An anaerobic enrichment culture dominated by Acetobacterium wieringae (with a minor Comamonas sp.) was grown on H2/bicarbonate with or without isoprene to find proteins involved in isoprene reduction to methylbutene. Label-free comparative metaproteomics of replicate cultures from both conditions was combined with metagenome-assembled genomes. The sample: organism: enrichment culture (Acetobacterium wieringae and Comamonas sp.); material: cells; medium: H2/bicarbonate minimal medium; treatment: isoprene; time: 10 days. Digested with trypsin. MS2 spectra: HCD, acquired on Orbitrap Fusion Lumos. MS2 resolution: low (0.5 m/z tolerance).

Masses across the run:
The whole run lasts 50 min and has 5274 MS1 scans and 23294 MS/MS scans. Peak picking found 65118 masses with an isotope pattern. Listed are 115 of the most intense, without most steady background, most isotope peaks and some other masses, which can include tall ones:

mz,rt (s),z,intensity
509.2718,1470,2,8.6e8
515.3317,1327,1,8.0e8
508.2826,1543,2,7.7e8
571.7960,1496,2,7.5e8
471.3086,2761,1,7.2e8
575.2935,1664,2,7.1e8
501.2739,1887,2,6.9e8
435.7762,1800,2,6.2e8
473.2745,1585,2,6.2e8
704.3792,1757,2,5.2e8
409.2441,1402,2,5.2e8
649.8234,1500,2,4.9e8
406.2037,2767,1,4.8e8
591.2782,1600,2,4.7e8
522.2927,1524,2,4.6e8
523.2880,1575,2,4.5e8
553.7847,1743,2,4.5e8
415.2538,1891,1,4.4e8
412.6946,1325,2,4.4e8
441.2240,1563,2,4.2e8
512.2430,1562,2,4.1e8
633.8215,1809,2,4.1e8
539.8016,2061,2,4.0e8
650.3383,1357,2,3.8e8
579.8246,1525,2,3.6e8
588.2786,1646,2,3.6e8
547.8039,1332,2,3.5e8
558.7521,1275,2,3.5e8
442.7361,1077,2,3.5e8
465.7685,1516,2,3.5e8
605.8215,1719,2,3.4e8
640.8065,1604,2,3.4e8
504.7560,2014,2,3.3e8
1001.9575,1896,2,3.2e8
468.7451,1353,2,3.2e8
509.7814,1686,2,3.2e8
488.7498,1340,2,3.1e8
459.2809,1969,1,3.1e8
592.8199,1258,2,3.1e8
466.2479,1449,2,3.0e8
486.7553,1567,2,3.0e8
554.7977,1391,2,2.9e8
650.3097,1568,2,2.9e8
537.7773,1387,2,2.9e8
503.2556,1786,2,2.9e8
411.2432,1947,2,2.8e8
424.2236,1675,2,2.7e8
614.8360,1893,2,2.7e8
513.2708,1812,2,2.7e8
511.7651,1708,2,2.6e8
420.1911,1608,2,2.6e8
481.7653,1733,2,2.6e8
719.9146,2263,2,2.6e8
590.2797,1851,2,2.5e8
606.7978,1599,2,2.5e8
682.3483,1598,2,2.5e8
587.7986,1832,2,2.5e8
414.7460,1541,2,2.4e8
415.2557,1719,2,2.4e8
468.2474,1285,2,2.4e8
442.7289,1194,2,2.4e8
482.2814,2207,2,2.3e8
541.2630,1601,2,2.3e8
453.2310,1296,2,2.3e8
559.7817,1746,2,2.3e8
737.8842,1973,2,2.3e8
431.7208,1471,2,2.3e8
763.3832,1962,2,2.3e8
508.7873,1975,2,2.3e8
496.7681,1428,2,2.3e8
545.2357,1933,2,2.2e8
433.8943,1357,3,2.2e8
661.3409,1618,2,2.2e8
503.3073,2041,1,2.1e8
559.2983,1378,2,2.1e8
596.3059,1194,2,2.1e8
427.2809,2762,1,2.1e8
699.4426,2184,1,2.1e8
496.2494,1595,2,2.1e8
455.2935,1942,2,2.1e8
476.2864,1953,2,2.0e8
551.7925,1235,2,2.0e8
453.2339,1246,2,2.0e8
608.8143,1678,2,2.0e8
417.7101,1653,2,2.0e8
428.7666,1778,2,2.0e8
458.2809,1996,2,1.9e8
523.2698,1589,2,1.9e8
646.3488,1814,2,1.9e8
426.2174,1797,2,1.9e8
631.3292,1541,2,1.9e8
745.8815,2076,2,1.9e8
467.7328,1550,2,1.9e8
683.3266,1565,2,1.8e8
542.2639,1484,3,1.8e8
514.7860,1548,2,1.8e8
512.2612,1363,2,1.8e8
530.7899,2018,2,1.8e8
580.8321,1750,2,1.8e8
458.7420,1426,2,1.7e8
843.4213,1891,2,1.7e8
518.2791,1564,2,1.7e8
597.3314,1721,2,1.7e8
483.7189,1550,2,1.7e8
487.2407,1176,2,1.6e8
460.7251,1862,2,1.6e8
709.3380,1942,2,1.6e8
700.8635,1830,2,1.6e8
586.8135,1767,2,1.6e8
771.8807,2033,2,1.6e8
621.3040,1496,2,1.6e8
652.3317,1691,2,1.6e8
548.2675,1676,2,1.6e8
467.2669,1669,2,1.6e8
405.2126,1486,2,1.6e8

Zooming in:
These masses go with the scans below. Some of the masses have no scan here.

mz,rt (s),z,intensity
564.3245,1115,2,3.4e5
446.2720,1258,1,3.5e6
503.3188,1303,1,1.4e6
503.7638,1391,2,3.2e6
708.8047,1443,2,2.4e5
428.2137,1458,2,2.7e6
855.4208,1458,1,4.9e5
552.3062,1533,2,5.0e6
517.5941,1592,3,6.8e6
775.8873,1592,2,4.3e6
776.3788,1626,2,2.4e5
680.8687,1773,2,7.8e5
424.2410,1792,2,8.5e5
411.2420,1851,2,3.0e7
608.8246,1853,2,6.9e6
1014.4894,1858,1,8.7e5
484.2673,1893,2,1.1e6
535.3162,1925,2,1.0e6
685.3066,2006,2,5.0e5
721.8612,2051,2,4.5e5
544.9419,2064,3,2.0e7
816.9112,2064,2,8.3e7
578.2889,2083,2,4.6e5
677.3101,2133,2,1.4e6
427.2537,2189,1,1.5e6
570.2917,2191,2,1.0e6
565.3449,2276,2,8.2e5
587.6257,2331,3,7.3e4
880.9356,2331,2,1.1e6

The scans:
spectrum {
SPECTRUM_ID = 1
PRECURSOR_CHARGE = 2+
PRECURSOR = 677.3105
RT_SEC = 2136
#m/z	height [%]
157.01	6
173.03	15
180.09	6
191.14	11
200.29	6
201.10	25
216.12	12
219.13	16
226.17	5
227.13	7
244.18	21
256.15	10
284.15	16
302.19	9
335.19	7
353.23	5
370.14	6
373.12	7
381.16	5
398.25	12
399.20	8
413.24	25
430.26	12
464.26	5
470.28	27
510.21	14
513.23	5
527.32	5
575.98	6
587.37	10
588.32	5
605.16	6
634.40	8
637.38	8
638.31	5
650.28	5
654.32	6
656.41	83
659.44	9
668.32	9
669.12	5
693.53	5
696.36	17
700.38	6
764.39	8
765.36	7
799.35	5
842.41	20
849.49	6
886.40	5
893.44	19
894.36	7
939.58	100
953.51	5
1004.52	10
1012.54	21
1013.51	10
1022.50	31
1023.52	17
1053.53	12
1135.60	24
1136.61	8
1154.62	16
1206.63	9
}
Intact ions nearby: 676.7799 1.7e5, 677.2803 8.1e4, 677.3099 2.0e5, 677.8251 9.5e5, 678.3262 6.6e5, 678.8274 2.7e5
Top candidate: FALEENWEGMK - 99%
Peaks accounted for: 335.19 -> y3 +GMK | 464.26 -> y4 +E | 650.28 -> y5 +W | 764.39 -> y6 +N | 893.44 -> y7 +E | 1022.50 -> y8 +E | 1135.60 -> y9 +L | 1206.63 -> y10 +A | 219.13 -> b2 +FA | 1004.52 -> y8-H2O | 201.10 -> b2-H2O | 191.14 -> a2 | 668.32 -> precursor-H2O 2+ | 894.36 -> y7 isotope | 1023.52 -> y8 isotope | 1136.61 -> y9 isotope

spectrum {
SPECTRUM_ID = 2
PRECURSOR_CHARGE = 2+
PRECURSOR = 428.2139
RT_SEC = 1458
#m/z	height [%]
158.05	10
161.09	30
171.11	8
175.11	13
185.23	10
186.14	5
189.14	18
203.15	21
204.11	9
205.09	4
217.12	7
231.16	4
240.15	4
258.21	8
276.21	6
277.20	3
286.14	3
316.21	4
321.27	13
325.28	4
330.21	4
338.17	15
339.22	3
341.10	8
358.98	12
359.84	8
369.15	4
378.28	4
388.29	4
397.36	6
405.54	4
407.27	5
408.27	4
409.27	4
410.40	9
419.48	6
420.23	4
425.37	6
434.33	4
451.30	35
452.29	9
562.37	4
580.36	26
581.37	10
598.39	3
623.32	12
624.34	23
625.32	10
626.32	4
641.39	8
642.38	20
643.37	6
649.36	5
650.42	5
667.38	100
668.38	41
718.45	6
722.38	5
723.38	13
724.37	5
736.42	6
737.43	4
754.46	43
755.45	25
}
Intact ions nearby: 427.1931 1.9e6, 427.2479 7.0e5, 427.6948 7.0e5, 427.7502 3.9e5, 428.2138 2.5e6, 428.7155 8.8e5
Top candidate: TSSELYR - 99%
Peaks accounted for: 175.11 -> y1 +R | 338.17 -> y2 +Y | 451.30 -> y3 +L | 580.36 -> y4 +E | 667.38 -> y5 +S | 754.46 -> y6 +S | 189.14 -> b2 +TS | 276.21 -> b3 +S | 158.05 -> y1-NH3 | 321.27 -> y2-NH3 | 434.33 -> y3-NH3 | 562.37 -> y4-H2O | 649.36 -> y5-H2O | 736.42 -> y6-H2O | 171.11 -> b2-H2O | 258.21 -> b3-H2O | 161.09 -> a2 | 452.29 -> y3 isotope | 581.37 -> y4 isotope | 668.38 -> y5 isotope | 755.45 -> y6 isotope

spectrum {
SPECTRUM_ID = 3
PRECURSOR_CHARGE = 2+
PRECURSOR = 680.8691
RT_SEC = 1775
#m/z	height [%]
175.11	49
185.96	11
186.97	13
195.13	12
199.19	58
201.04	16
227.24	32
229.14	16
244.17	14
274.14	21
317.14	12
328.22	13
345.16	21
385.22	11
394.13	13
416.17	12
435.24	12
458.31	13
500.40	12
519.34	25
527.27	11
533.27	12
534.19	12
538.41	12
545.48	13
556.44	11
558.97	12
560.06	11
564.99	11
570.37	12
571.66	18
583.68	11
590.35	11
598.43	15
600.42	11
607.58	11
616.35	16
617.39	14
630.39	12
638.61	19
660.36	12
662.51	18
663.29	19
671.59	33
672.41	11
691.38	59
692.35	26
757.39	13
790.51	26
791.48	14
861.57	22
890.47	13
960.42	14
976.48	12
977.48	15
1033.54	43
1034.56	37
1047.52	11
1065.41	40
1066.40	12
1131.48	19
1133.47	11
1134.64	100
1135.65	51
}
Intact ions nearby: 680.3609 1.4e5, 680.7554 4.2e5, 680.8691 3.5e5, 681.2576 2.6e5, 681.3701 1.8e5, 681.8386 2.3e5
Top candidate: LITGDAVTASDAVK - 99%
Peaks accounted for: 317.14 -> y3 +AVK | 519.34 -> y5 +SD | 590.35 -> y6 +A | 691.38 -> y7 +T | 790.51 -> y8 +V | 861.57 -> y9 +A | 976.48 -> y10 +D | 1033.54 -> y11 +G | 1134.64 -> y12 +T | 227.24 -> b2 +LI | 328.22 -> b3 +T | 385.22 -> b4 +G | 500.40 -> b5 +D | 199.19 -> a2 | 671.59 -> precursor-H2O 2+ | 692.35 -> y7 isotope | 791.48 -> y8 isotope | 1135.65 -> y12 isotope

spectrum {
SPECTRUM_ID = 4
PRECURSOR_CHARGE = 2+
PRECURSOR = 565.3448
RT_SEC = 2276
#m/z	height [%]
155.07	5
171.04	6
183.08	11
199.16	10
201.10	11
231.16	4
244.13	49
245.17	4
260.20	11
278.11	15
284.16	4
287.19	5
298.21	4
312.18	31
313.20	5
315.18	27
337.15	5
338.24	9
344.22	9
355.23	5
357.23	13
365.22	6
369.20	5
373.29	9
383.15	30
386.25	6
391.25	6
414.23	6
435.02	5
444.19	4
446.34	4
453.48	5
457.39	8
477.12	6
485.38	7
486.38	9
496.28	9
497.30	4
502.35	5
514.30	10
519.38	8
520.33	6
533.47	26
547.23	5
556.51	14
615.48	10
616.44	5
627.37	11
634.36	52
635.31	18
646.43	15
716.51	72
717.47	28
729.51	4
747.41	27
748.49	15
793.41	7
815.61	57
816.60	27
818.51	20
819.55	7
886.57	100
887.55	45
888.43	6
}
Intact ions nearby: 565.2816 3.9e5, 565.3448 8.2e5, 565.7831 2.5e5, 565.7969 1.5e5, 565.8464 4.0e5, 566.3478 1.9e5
Top candidate: SGVAVTELLLK - 99%
Peaks accounted for: 260.20 -> y2 +LK | 373.29 -> y3 +L | 486.38 -> y4 +L | 615.48 -> y5 +E | 716.51 -> y6 +T | 815.61 -> y7 +V | 886.57 -> y8 +A | 244.13 -> b3 +SGV | 315.18 -> b4 +A | 414.23 -> b5 +V | 355.23 -> y3-H2O | 287.19 -> a4 | 386.25 -> a5 | 556.51 -> precursor-H2O 2+ | 717.47 -> y6 isotope | 816.60 -> y7 isotope | 887.55 -> y8 isotope

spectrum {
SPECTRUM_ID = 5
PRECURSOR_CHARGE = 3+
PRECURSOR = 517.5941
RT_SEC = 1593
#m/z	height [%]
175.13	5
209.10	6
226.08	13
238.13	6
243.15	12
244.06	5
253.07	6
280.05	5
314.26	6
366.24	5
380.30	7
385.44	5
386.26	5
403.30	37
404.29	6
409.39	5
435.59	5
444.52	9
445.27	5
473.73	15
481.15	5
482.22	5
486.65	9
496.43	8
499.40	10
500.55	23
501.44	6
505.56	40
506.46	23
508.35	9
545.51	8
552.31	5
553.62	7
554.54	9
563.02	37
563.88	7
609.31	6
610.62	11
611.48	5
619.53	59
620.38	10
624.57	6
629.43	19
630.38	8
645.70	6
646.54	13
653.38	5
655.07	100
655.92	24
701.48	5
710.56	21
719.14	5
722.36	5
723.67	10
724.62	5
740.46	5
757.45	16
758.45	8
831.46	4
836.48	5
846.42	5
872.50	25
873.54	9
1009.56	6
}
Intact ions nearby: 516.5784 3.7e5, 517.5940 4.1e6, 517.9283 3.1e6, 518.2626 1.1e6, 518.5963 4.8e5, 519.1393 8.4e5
Top candidate: NQALDHDQLINNR - 99%
Peaks accounted for: 175.13 -> y1 +R | 403.30 -> y3 +NN | 629.43 -> y5 +LI | 757.45 -> y6 +Q | 872.50 -> y7 +D | 1009.56 -> y8 +H | 505.56 -> y8 2+ | 563.02 -> y9 2+ +D | 619.53 -> y10 2+ +L | 655.07 -> y11 2+ +A | 719.14 -> y12 2+ +Q | 243.15 -> b2 +NQ | 314.26 -> b3 +A | 740.46 -> y6-NH3 | 496.43 -> y8-H2O 2+ | 226.08 -> b2-NH3 | 404.29 -> y3 isotope | 630.38 -> y5 isotope | 758.45 -> y6 isotope | 873.54 -> y7 isotope

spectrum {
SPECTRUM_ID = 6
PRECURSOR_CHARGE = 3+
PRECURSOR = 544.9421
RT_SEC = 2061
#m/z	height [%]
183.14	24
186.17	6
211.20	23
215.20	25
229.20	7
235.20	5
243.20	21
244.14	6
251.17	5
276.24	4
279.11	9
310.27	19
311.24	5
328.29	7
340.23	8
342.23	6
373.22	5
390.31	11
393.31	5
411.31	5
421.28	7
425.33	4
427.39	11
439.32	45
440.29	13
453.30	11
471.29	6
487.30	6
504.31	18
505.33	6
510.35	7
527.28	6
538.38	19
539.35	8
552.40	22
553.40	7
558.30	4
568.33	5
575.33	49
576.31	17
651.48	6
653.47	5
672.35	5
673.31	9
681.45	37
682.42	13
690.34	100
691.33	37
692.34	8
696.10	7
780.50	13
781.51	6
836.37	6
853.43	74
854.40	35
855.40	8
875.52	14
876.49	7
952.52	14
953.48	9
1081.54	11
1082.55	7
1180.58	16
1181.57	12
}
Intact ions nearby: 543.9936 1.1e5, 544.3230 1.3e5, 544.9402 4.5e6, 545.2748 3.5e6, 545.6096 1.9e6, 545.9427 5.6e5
Top candidate: LEPIVEVYDANNEK - 99%
Peaks accounted for: 276.24 -> y2 +EK | 390.31 -> y3 +N | 504.31 -> y4 +N | 575.33 -> y5 +A | 690.34 -> y6 +D | 853.43 -> y7 +Y | 427.39 -> y7 2+ | 952.52 -> y8 +V | 1081.54 -> y9 +E | 1180.58 -> y10 +V | 696.10 -> y12 2+ +PI | 243.20 -> b2 +LE | 340.23 -> b3 +P | 453.30 -> b4 +I | 552.40 -> b5 +V | 681.45 -> b6 +E | 780.50 -> b7 +V | 373.22 -> y3-NH3 | 487.30 -> y4-NH3 | 558.30 -> y5-NH3 | 672.35 -> y6-H2O | 673.31 -> y6-NH3 | 836.37 -> y7-NH3 | 215.20 -> a2 | 425.33 -> a4 | 653.47 -> a6 | 505.33 -> y4 isotope | 553.40 -> b5 isotope | 576.31 -> y5 isotope | 682.42 -> b6 isotope | 691.33 -> y6 isotope | 781.51 -> b7 isotope | 854.40 -> y7 isotope | 953.48 -> y8 isotope | 1082.55 -> y9 isotope | 1181.57 -> y10 isotope

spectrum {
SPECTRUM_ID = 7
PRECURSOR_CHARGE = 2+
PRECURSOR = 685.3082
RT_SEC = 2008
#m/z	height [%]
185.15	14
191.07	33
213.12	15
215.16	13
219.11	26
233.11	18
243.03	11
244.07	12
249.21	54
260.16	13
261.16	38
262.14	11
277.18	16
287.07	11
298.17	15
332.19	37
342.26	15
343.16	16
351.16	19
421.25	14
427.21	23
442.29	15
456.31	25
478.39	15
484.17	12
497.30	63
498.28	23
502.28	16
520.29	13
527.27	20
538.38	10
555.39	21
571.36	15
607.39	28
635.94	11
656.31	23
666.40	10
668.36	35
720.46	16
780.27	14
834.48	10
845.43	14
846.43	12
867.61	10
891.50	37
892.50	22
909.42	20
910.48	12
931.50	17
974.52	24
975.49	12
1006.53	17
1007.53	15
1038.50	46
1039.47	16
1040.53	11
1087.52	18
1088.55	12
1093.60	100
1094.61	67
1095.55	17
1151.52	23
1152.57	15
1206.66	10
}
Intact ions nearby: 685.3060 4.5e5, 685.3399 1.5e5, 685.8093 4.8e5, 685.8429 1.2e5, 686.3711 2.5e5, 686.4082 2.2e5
Against scan 1, the neutral mass is about 16.00 Da heavier. Recurring here: that scan's b2. Shifted by that mass: that scan's y3 to 351.16, y5 to 666.40, y6 to 780.27, y7 to 909.42, y8 to 1038.50.
Top candidate: FALEENWEGM[Oxidation]K - 98%
Peaks accounted for: 351.16 -> y3 +GM[Oxidation]K | 666.40 -> y5 +WE | 780.27 -> y6 +N | 909.42 -> y7 +E | 1038.50 -> y8 +E | 1151.52 -> y9 +L | 219.11 -> b2 +FA | 332.19 -> b3 +L | 191.07 -> a2 | 910.48 -> y7 isotope | 1039.47 -> y8 isotope | 1152.57 -> y9 isotope

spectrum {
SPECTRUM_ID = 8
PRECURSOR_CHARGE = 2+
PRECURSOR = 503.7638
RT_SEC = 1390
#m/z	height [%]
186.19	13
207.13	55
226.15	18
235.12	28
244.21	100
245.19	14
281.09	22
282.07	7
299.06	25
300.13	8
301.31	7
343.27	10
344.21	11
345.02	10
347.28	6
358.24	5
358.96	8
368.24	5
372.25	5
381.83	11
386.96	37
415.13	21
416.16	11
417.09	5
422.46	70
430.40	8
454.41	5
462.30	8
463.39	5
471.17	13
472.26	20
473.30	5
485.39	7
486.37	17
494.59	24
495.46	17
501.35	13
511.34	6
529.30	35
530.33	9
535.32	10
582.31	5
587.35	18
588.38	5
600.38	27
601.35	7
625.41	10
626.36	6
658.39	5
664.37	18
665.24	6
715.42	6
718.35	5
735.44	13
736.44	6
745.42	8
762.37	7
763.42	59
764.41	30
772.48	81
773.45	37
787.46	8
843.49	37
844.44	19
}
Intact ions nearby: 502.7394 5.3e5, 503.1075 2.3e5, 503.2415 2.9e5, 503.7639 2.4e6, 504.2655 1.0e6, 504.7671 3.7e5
Top candidate: YAGKDEVPK - 99%
Peaks accounted for: 244.21 -> y2 +PK | 343.27 -> y3 +V | 472.26 -> y4 +E | 587.35 -> y5 +D | 715.42 -> y6 +K | 358.24 -> y6 2+ | 772.48 -> y7 +G | 386.96 -> y7 2+ | 843.49 -> y8 +A | 422.46 -> y8 2+ | 235.12 -> b2 +YA | 535.32 -> b5 +GKD | 664.37 -> b6 +E | 763.42 -> b7 +V | 226.15 -> y2-H2O | 745.42 -> b7-H2O | 207.13 -> a2 | 735.44 -> a7 | 473.30 -> y4 isotope | 588.38 -> y5 isotope | 665.24 -> b6 isotope | 764.41 -> b7 isotope | 773.45 -> y7 isotope | 844.44 -> y8 isotope

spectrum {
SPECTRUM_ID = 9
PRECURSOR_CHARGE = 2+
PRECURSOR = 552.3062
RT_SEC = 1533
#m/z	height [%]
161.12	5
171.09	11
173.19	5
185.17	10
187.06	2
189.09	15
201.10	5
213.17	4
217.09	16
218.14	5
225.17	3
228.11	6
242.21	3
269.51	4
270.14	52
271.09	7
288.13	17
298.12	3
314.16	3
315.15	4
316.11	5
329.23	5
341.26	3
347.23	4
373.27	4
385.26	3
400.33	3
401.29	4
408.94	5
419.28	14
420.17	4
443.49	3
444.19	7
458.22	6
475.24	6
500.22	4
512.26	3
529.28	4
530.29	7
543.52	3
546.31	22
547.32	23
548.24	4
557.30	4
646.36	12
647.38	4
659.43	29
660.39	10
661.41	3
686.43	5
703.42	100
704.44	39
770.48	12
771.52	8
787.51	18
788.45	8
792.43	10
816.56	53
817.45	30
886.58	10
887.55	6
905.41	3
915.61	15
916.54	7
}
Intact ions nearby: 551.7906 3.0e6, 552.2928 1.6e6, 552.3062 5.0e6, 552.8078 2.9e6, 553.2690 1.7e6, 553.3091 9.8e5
Top candidate: STVIGVQSQGK - 99%
Peaks accounted for: 419.28 -> y4 | 547.32 -> y5 +Q | 646.36 -> y6 +V | 703.42 -> y7 +G | 816.56 -> y8 +I | 915.61 -> y9 +V | 189.09 -> b2 +ST | 288.13 -> b3 +V | 557.30 -> b6 +IGV | 530.29 -> y5-NH3 | 686.43 -> y7-NH3 | 171.09 -> b2-H2O | 270.14 -> b3-H2O | 161.12 -> a2 | 373.27 -> a4 | 420.17 -> y4 isotope | 548.24 -> y5 isotope | 647.38 -> y6 isotope | 704.44 -> y7 isotope | 817.45 -> y8 isotope | 916.54 -> y9 isotope

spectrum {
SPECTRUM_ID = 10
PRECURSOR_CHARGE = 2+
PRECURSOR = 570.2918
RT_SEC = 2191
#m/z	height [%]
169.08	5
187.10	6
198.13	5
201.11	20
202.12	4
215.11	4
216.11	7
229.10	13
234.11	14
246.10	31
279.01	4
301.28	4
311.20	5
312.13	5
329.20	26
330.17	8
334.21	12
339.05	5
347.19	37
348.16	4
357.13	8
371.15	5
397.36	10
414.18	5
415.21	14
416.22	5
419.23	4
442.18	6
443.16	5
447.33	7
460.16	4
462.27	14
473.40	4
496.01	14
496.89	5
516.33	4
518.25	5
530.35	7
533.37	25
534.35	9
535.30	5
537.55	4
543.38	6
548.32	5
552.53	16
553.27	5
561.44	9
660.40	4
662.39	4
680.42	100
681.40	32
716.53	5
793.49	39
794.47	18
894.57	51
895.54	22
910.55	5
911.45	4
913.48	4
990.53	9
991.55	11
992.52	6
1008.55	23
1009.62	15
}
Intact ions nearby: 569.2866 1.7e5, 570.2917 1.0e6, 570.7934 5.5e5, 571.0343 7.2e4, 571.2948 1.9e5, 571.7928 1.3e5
Top candidate: MNTIFADLSK - 99%
Peaks accounted for: 234.11 -> y2 +SK | 462.27 -> y4 +DL | 533.37 -> y5 +A | 680.42 -> y6 +F | 793.49 -> y7 +I | 397.36 -> y7 2+ | 894.57 -> y8 +T | 1008.55 -> y9 +N | 246.10 -> b2 +MN | 460.16 -> b4 +TI | 216.11 -> y2-H2O | 516.33 -> y5-NH3 | 662.39 -> y6-H2O | 990.53 -> y9-H2O | 991.55 -> y9-NH3 | 496.01 -> y9-H2O 2+ | 229.10 -> b2-NH3 | 329.20 -> b3-H2O | 442.18 -> b4-H2O | 660.40 -> b6-H2O | 347.19 -> b3 or y3 | 561.44 -> precursor-H2O 2+ | 534.35 -> y5 isotope | 681.40 -> y6 isotope | 794.47 -> y7 isotope | 895.54 -> y8 isotope | 992.52 -> y9-NH3 isotope | 1009.62 -> y9 isotope

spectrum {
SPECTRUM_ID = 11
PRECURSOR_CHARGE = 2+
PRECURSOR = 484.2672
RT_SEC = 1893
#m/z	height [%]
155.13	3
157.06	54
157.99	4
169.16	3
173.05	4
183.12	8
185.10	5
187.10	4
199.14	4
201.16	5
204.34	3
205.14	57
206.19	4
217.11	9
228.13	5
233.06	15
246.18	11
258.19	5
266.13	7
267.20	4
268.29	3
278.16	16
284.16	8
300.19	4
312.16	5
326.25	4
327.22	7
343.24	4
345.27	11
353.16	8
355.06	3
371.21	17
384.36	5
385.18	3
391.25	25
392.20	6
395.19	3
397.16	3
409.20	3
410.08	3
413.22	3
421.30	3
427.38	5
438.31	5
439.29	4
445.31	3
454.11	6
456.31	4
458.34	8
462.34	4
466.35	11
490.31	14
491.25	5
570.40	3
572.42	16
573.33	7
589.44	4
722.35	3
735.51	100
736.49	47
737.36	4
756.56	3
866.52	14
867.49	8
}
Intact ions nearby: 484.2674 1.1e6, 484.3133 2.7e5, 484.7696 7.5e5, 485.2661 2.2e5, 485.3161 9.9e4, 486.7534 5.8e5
Top candidate: TMYNIVVK - 99%
Peaks accounted for: 246.18 -> y2 +VK | 345.27 -> y3 +V | 458.34 -> y4 +I | 572.42 -> y5 +N | 735.51 -> y6 +Y | 866.52 -> y7 +M | 233.06 -> b2 +TM | 722.35 -> b6 | 327.22 -> y3-H2O | 205.14 -> a2 | 573.33 -> y5 isotope | 736.49 -> y6 isotope | 867.49 -> y7 isotope

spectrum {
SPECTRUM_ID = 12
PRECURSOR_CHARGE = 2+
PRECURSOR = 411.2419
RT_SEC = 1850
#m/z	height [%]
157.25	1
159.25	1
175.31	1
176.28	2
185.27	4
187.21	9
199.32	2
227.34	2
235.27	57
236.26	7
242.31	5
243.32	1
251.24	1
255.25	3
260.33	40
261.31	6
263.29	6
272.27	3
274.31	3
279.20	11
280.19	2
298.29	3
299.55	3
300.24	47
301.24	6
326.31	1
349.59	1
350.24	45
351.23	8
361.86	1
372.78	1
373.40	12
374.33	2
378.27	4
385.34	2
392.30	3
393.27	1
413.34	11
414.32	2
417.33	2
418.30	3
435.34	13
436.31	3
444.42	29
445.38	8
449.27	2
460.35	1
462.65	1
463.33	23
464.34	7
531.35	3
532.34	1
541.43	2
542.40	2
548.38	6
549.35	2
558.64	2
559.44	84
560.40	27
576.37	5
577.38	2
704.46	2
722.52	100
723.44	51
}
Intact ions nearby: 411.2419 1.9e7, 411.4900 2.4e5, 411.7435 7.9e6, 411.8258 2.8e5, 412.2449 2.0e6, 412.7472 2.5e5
Top candidate: VYDALLK - 80%; alternatively anything else - 20%
Peaks accounted for: 260.33 -> y2 +LK | 373.40 -> y3 +L | 444.42 -> y4 +A | 559.44 -> y5 +D | 722.52 -> y6 +Y | 263.29 -> b2 +VY | 378.27 -> b3 +D | 242.31 -> y2-H2O | 542.40 -> y5-NH3 | 235.27 -> a2 | 350.24 -> a3 | 374.33 -> y3 isotope | 445.38 -> y4 isotope | 560.40 -> y5 isotope | 723.44 -> y6 isotope

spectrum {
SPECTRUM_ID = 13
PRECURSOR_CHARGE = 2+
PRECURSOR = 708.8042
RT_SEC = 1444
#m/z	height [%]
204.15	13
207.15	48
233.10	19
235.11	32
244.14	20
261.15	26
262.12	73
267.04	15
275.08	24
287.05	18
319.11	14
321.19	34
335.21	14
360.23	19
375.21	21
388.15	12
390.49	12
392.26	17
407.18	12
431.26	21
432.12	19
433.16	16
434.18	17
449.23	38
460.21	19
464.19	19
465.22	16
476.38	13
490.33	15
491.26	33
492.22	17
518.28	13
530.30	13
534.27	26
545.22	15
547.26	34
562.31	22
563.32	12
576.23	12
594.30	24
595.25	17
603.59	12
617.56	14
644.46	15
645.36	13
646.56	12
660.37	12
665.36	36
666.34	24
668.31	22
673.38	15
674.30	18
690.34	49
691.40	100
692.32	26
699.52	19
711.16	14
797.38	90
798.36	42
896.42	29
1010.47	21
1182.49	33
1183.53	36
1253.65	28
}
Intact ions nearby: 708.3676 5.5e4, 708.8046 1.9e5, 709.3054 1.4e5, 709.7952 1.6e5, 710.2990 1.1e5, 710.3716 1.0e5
Top candidate: YAGDNVSYGDNNK - 99%
Peaks accounted for: 261.15 -> y2 +NK | 375.21 -> y3 +N | 490.33 -> y4 +D | 547.26 -> y5 +G | 797.38 -> y7 +SY | 896.42 -> y8 +V | 1010.47 -> y9 +N | 1182.49 -> y11 +GD | 1253.65 -> y12 +A | 235.11 -> b2 +YA | 407.18 -> b4 +GD | 244.14 -> y2-NH3 | 207.15 -> a2 | 798.36 -> y7 isotope

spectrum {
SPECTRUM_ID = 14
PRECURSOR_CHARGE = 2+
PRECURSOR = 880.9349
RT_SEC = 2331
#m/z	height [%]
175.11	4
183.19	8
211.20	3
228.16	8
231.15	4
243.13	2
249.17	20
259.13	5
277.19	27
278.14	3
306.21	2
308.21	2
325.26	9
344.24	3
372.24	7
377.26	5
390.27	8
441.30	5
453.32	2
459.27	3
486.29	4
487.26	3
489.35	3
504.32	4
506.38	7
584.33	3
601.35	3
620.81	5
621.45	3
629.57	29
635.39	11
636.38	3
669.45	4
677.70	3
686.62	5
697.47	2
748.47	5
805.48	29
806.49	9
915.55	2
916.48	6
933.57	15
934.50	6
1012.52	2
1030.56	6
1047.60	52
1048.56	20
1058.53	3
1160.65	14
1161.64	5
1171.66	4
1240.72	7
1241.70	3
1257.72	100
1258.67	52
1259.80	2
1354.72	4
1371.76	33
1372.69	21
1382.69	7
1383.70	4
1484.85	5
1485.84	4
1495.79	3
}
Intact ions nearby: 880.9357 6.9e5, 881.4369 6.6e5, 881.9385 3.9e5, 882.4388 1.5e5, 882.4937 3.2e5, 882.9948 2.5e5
Top candidate: EFINPINQGIEEAMR - 99%
Peaks accounted for: 175.11 -> y1 +R | 306.21 -> y2 +M | 377.26 -> y3 +A | 506.38 -> y4 +E | 635.39 -> y5 +E | 748.47 -> y6 +I | 805.48 -> y7 +G | 933.57 -> y8 +Q | 1047.60 -> y9 +N | 1160.65 -> y10 +I | 1257.72 -> y11 +P | 629.57 -> y11 2+ | 1371.76 -> y12 +N | 1484.85 -> y13 +I | 277.19 -> b2 +EF | 390.27 -> b3 +I | 504.32 -> b4 +N | 601.35 -> b5 +P | 489.35 -> y4-NH3 | 915.55 -> y8-H2O | 916.48 -> y8-NH3 | 1030.56 -> y9-NH3 | 1240.72 -> y11-NH3 | 1354.72 -> y12-NH3 | 259.13 -> b2-H2O | 372.24 -> b3-H2O | 486.29 -> b4-H2O | 584.33 -> b5-NH3 | 697.47 -> b6-NH3 | 249.17 -> a2 | 636.38 -> y5 isotope | 806.49 -> y7 isotope | 934.50 -> y8 isotope | 1048.56 -> y9 isotope | 1161.64 -> y10 isotope | 1241.70 -> y11-NH3 isotope | 1258.67 -> y11 isotope | 1372.69 -> y12 isotope | 1485.84 -> y13 isotope

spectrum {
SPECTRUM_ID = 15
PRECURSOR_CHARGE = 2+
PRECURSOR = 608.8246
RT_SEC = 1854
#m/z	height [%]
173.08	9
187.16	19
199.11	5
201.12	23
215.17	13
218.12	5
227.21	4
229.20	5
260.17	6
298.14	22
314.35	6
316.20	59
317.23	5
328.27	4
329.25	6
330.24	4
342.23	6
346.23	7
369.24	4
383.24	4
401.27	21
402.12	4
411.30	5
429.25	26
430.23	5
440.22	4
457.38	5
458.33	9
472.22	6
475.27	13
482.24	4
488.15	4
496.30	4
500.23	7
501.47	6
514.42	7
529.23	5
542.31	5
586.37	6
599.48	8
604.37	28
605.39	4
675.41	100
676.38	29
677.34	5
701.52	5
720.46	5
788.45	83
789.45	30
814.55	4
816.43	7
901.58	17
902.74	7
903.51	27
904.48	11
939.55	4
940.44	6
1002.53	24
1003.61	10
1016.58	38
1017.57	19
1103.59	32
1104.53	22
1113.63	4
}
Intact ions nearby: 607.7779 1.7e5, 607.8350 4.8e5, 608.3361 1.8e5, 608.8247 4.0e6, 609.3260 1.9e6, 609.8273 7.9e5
Top candidate: LSDLLAEEQAK - 99%
Peaks accounted for: 218.12 -> y2 +AK | 346.23 -> y3 +Q | 475.27 -> y4 +E | 604.37 -> y5 +E | 675.41 -> y6 +A | 788.45 -> y7 +L | 901.58 -> y8 +L | 1016.58 -> y9 +D | 1103.59 -> y10 +S | 201.12 -> b2 +LS | 316.20 -> b3 +D | 429.25 -> b4 +L | 542.31 -> b5 +L | 328.27 -> y3-H2O | 457.38 -> y4-H2O | 458.33 -> y4-NH3 | 586.37 -> y5-H2O | 298.14 -> b3-H2O | 411.30 -> b4-H2O | 173.08 -> a2 | 401.27 -> a4 | 430.23 -> b4 isotope | 605.39 -> y5 isotope | 676.38 -> y6 isotope | 789.45 -> y7 isotope | 902.74 -> y8 isotope | 1017.57 -> y9 isotope | 1104.53 -> y10 isotope

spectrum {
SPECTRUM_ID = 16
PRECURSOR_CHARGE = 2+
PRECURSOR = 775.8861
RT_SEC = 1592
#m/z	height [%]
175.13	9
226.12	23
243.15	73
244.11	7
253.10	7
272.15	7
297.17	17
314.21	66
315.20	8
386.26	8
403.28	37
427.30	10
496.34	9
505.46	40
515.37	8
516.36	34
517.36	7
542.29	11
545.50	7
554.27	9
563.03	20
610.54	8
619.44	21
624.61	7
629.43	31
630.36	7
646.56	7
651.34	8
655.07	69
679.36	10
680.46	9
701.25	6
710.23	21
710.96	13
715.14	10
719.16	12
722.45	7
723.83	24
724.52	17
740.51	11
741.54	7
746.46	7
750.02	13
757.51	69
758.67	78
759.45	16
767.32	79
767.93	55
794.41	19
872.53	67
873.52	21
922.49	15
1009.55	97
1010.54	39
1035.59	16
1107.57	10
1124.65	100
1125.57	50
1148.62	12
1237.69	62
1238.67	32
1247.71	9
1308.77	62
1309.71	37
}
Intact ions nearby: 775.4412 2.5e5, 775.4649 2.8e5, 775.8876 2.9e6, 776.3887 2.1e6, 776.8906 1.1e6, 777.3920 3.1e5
The same neutral mass as scan 5, at another charge and at about the same time. Recurring here: scan 5's y6, y7, y8, y8 2+, y9 2+, y10 2+, y11 2+ and y12 2+.
Top candidate: NQALDHDQLINNR - 99%
Peaks accounted for: 175.13 -> y1 +R | 403.28 -> y3 +NN | 516.36 -> y4 +I | 629.43 -> y5 +L | 757.51 -> y6 +Q | 872.53 -> y7 +D | 1009.55 -> y8 +H | 505.46 -> y8 2+ | 1124.65 -> y9 +D | 563.03 -> y9 2+ | 1237.69 -> y10 +L | 619.44 -> y10 2+ | 1308.77 -> y11 +A | 655.07 -> y11 2+ | 719.16 -> y12 2+ +Q | 243.15 -> b2 +NQ | 314.21 -> b3 +A | 427.30 -> b4 +L | 542.29 -> b5 +D | 679.36 -> b6 +H | 794.41 -> b7 +D | 922.49 -> b8 +Q | 1035.59 -> b9 +L | 1148.62 -> b10 +I | 272.15 -> y2-NH3 | 386.26 -> y3-NH3 | 740.51 -> y6-NH3 | 496.34 -> y8-H2O 2+ | 1107.57 -> y9-NH3 | 610.54 -> y10-H2O 2+ | 226.12 -> b2-NH3 | 297.17 -> b3-NH3 | 651.34 -> a6 | 767.32 -> precursor-H2O 2+ | 517.36 -> y4 isotope | 630.36 -> y5 isotope | 873.52 -> y7 isotope | 1010.54 -> y8 isotope | 1125.57 -> y9 isotope | 1238.67 -> y10 isotope | 1309.71 -> y11 isotope

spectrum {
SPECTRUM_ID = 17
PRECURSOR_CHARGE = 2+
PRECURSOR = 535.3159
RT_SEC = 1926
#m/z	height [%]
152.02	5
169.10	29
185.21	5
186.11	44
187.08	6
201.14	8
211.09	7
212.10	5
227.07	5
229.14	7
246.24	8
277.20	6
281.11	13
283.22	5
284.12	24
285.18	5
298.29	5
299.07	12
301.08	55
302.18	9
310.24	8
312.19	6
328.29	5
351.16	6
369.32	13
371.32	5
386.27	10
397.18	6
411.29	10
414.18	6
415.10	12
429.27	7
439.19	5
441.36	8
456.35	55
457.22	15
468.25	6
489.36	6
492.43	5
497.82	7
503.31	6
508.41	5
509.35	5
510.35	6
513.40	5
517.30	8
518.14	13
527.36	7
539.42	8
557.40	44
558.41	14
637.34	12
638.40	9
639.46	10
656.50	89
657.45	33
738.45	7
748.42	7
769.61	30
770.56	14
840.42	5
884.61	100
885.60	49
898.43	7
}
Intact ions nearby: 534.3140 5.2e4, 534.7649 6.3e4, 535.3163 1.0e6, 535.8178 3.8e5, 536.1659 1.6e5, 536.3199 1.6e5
Top candidate: unidentified

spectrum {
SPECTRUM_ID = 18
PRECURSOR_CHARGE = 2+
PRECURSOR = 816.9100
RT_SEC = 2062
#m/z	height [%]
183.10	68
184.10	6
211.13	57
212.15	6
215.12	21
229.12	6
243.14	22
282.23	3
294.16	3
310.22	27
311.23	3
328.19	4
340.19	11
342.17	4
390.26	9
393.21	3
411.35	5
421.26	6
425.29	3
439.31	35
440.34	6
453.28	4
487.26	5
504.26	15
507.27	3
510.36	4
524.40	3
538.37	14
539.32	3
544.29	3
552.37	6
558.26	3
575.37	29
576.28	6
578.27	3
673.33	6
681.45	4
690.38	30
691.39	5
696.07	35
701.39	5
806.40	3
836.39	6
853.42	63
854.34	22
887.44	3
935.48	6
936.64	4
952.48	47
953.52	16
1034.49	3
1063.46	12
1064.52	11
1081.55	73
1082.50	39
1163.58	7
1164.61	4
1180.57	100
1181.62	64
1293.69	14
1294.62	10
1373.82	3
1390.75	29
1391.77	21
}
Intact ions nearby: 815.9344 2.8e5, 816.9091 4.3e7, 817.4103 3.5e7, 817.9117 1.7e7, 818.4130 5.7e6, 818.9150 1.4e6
Same neutral mass as scan 6, in a different charge state and at about the same time. Recurring here: that scan's y4, y5, y6, y7, y8, y9, y10 and y12 2+.
Top candidate: LEPIVEVYDANNEK - 99%
Peaks accounted for: 390.26 -> y3 +NEK | 504.26 -> y4 +N | 575.37 -> y5 +A | 690.38 -> y6 +D | 853.42 -> y7 +Y | 952.48 -> y8 +V | 1081.55 -> y9 +E | 1180.57 -> y10 +V | 1293.69 -> y11 +I | 1390.75 -> y12 +P | 696.07 -> y12 2+ | 243.14 -> b2 +LE | 340.19 -> b3 +P | 453.28 -> b4 +I | 552.37 -> b5 +V | 681.45 -> b6 +E | 487.26 -> y4-NH3 | 558.26 -> y5-NH3 | 673.33 -> y6-NH3 | 836.39 -> y7-NH3 | 935.48 -> y8-NH3 | 1063.46 -> y9-H2O | 1163.58 -> y10-NH3 | 215.12 -> a2 | 425.29 -> a4 | 524.40 -> a5 | 576.28 -> y5 isotope | 691.39 -> y6 isotope | 854.34 -> y7 isotope | 936.64 -> y8-NH3 isotope | 953.52 -> y8 isotope | 1082.50 -> y9 isotope | 1164.61 -> y10-NH3 isotope | 1181.62 -> y10 isotope | 1294.62 -> y11 isotope | 1391.77 -> y12 isotope

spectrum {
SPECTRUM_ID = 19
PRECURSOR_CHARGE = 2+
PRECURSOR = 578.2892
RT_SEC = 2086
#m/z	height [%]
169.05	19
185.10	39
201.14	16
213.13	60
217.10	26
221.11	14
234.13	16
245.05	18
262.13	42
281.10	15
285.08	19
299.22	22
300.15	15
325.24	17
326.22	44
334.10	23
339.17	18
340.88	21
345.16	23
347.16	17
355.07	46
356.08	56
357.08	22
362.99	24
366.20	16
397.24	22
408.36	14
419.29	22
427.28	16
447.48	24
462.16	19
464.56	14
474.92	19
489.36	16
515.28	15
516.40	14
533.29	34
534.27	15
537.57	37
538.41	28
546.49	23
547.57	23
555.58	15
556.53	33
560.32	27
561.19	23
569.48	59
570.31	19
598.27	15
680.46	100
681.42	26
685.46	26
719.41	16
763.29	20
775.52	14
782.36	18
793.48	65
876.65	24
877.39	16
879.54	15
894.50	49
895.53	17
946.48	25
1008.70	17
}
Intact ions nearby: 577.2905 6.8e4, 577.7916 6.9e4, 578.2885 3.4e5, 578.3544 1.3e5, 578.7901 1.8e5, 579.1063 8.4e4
Against scan 10, the neutral mass is about 15.99 Da heavier. Recurring here: scan 10's y4, y5, y6, y7, y7 2+, y8 and y9. Moved by the same mass: that scan's b2 to 262.13.
Top candidate: M[Oxidation]NTIFADLSK - 99%
Peaks accounted for: 347.16 -> y3 +LSK | 462.16 -> y4 +D | 533.29 -> y5 +A | 680.46 -> y6 +F | 340.88 -> y6 2+ | 793.48 -> y7 +I | 397.24 -> y7 2+ | 894.50 -> y8 +T | 1008.70 -> y9 +N | 262.13 -> b2 +M[Oxidation]N | 217.10 -> y2-NH3 | 515.28 -> y5-H2O | 245.05 -> b2-NH3 | 345.16 -> b3-H2O | 234.13 -> y2 or a2 | 569.48 -> precursor-H2O 2+ | 534.27 -> y5 isotope | 681.42 -> y6 isotope | 895.53 -> y8 isotope

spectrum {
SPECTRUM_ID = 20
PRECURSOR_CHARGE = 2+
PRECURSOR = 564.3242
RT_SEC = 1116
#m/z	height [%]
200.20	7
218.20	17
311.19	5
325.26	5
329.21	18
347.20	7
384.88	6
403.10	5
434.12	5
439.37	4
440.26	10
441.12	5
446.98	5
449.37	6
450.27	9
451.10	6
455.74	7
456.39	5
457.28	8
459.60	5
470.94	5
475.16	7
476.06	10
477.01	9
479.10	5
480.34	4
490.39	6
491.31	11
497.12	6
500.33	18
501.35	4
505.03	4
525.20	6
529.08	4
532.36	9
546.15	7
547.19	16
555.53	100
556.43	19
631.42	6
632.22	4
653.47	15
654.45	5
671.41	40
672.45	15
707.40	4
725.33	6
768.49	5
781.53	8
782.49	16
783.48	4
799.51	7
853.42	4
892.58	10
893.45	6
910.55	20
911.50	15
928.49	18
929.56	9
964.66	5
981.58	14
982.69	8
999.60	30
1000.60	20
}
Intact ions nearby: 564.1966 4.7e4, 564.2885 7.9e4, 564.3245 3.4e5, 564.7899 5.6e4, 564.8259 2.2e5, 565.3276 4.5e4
Top candidate: KAEQPVKEAK - 99%
Peaks accounted for: 218.20 -> y2 +AK | 347.20 -> y3 +E | 671.41 -> y6 +PVK | 799.51 -> y7 +Q | 928.49 -> y8 +E | 999.60 -> y9 +A | 500.33 -> y9 2+ | 329.21 -> b3 +KAE | 457.28 -> b4 +Q | 910.55 -> b8 | 981.58 -> b9 +A | 782.49 -> y7-NH3 | 311.19 -> b3-H2O | 439.37 -> b4-H2O | 440.26 -> b4-NH3 | 892.58 -> b8-H2O | 491.31 -> b9 2+ or y9-H2O 2+ | 653.47 -> b6 or y6-H2O | 555.53 -> precursor-H2O 2+ | 672.45 -> y6 isotope | 783.48 -> y7-NH3 isotope | 929.56 -> y8 isotope | 982.69 -> b9 isotope | 1000.60 -> y9 isotope

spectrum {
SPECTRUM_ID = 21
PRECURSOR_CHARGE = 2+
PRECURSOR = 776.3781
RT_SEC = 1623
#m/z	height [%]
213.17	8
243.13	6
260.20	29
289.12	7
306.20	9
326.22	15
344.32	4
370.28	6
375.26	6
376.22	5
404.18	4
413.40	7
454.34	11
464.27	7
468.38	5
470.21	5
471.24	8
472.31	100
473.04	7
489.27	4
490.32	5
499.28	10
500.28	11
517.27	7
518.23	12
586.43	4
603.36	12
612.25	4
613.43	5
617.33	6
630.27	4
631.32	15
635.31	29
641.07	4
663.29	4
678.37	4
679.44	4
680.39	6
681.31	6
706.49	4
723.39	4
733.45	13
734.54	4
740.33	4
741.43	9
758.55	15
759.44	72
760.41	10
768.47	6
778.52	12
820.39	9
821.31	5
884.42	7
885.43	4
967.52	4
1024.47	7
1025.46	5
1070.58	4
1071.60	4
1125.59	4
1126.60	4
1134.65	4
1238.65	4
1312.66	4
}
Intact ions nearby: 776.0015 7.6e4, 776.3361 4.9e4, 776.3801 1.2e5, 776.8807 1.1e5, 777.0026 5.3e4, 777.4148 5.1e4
Top candidate: NQALDHDQLIN[Deamidated]NR - 65%; alternatively NQALDHDQLINN[Deamidated]R - 25%
The fragments leave the site open.
Peaks accounted for (top candidate): 289.12 -> y2 +NR | 404.18 -> y3 +N[Deamidated] | 517.27 -> y4 +I | 630.27 -> y5 +L | 758.55 -> y6 +Q | 1125.59 -> y9 +DHD | 1238.65 -> y10 +L | 243.13 -> b2 +NQ | 518.23 -> b9 2+ | 499.28 -> y4-H2O | 500.28 -> y4-NH3 | 613.43 -> y5-NH3 | 741.43 -> y6-NH3

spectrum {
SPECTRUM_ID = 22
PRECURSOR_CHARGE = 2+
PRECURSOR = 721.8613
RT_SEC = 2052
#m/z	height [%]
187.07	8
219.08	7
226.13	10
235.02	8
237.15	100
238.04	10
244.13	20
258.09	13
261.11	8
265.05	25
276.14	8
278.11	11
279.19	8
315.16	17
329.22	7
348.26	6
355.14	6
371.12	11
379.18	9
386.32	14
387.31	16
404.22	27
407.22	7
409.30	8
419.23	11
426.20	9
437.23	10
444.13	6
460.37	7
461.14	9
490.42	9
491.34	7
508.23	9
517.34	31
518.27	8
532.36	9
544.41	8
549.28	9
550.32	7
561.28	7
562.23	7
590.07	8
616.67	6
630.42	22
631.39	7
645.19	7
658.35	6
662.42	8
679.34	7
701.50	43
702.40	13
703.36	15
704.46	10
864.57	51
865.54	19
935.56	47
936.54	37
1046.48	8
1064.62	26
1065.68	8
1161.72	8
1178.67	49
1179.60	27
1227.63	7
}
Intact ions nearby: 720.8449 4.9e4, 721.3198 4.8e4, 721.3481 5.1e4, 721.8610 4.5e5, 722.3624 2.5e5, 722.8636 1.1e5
Top candidate: TYNEAYALLQEK - 99%
Peaks accounted for: 276.14 -> y2 +EK | 404.22 -> y3 +Q | 517.34 -> y4 +L | 630.42 -> y5 +L | 701.50 -> y6 +A | 864.57 -> y7 +Y | 935.56 -> y8 +A | 1064.62 -> y9 +E | 1178.67 -> y10 +N | 590.07 -> y10 2+ | 265.05 -> b2 +TY | 379.18 -> b3 +N | 508.23 -> b4 +E | 258.09 -> y2-H2O | 386.32 -> y3-H2O | 387.31 -> y3-NH3 | 662.42 -> y11-H2O 2+ | 561.28 -> b5-H2O | 562.23 -> b5-NH3 | 237.15 -> a2 | 518.27 -> y4 isotope | 631.39 -> y5 isotope | 702.40 -> y6 isotope | 865.54 -> y7 isotope | 1065.68 -> y9 isotope | 1179.60 -> y10 isotope

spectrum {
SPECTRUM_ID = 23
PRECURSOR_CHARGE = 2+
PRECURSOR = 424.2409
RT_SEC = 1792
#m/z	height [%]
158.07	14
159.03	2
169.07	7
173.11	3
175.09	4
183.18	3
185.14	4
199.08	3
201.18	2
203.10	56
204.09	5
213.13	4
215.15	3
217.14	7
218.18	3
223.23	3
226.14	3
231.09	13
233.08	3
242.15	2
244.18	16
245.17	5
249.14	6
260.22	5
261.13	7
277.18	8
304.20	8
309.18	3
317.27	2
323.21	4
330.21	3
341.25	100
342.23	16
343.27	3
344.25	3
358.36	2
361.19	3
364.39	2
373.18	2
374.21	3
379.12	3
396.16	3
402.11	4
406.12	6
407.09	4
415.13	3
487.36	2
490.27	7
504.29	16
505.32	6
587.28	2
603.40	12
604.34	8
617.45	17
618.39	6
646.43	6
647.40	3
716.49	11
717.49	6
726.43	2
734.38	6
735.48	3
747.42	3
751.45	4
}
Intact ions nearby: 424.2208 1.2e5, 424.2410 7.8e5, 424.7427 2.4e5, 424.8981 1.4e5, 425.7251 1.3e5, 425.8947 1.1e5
Top candidate: MVIYPPK - 99%
Peaks accounted for: 244.18 -> y2 +PK | 341.25 -> y3 +P | 504.29 -> y4 +Y | 617.45 -> y5 +I | 716.49 -> y6 +V | 231.09 -> b2 +MV | 344.25 -> b3 +I | 226.14 -> y2-H2O | 323.21 -> y3-H2O | 213.13 -> b2-H2O | 203.10 -> a2 | 505.32 -> y4 isotope | 618.39 -> y5 isotope | 717.49 -> y6 isotope

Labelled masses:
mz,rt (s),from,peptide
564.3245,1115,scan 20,KAEQPVKEAK
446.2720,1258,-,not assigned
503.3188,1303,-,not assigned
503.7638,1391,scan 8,YAGKDEVPK
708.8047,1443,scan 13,YAGDNVSYGDNNK
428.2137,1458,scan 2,TSSELYR
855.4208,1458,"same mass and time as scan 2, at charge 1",TSSELYR
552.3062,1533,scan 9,STVIGVQSQGK
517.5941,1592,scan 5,NQALDHDQLINNR
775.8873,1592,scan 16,NQALDHDQLINNR
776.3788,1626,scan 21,NQALDHDQLIN[Deamidated]NR (site uncertain)
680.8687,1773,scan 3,LITGDAVTASDAVK
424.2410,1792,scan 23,MVIYPPK
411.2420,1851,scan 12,VYDALLK (uncertain)
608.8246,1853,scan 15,LSDLLAEEQAK
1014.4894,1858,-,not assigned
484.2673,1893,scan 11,TMYNIVVK
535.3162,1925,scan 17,not assigned
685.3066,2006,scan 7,FALEENWEGM[Oxidation]K
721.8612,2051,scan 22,TYNEAYALLQEK
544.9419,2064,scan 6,LEPIVEVYDANNEK
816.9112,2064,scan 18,LEPIVEVYDANNEK
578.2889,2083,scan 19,M[Oxidation]NTIFADLSK
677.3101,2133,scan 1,FALEENWEGMK
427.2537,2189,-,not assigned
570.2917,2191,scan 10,MNTIFADLSK
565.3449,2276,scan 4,SGVAVTELLLK
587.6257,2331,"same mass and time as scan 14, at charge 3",EFINPINQGIEEAMR
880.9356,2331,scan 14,EFINPINQGIEEAMR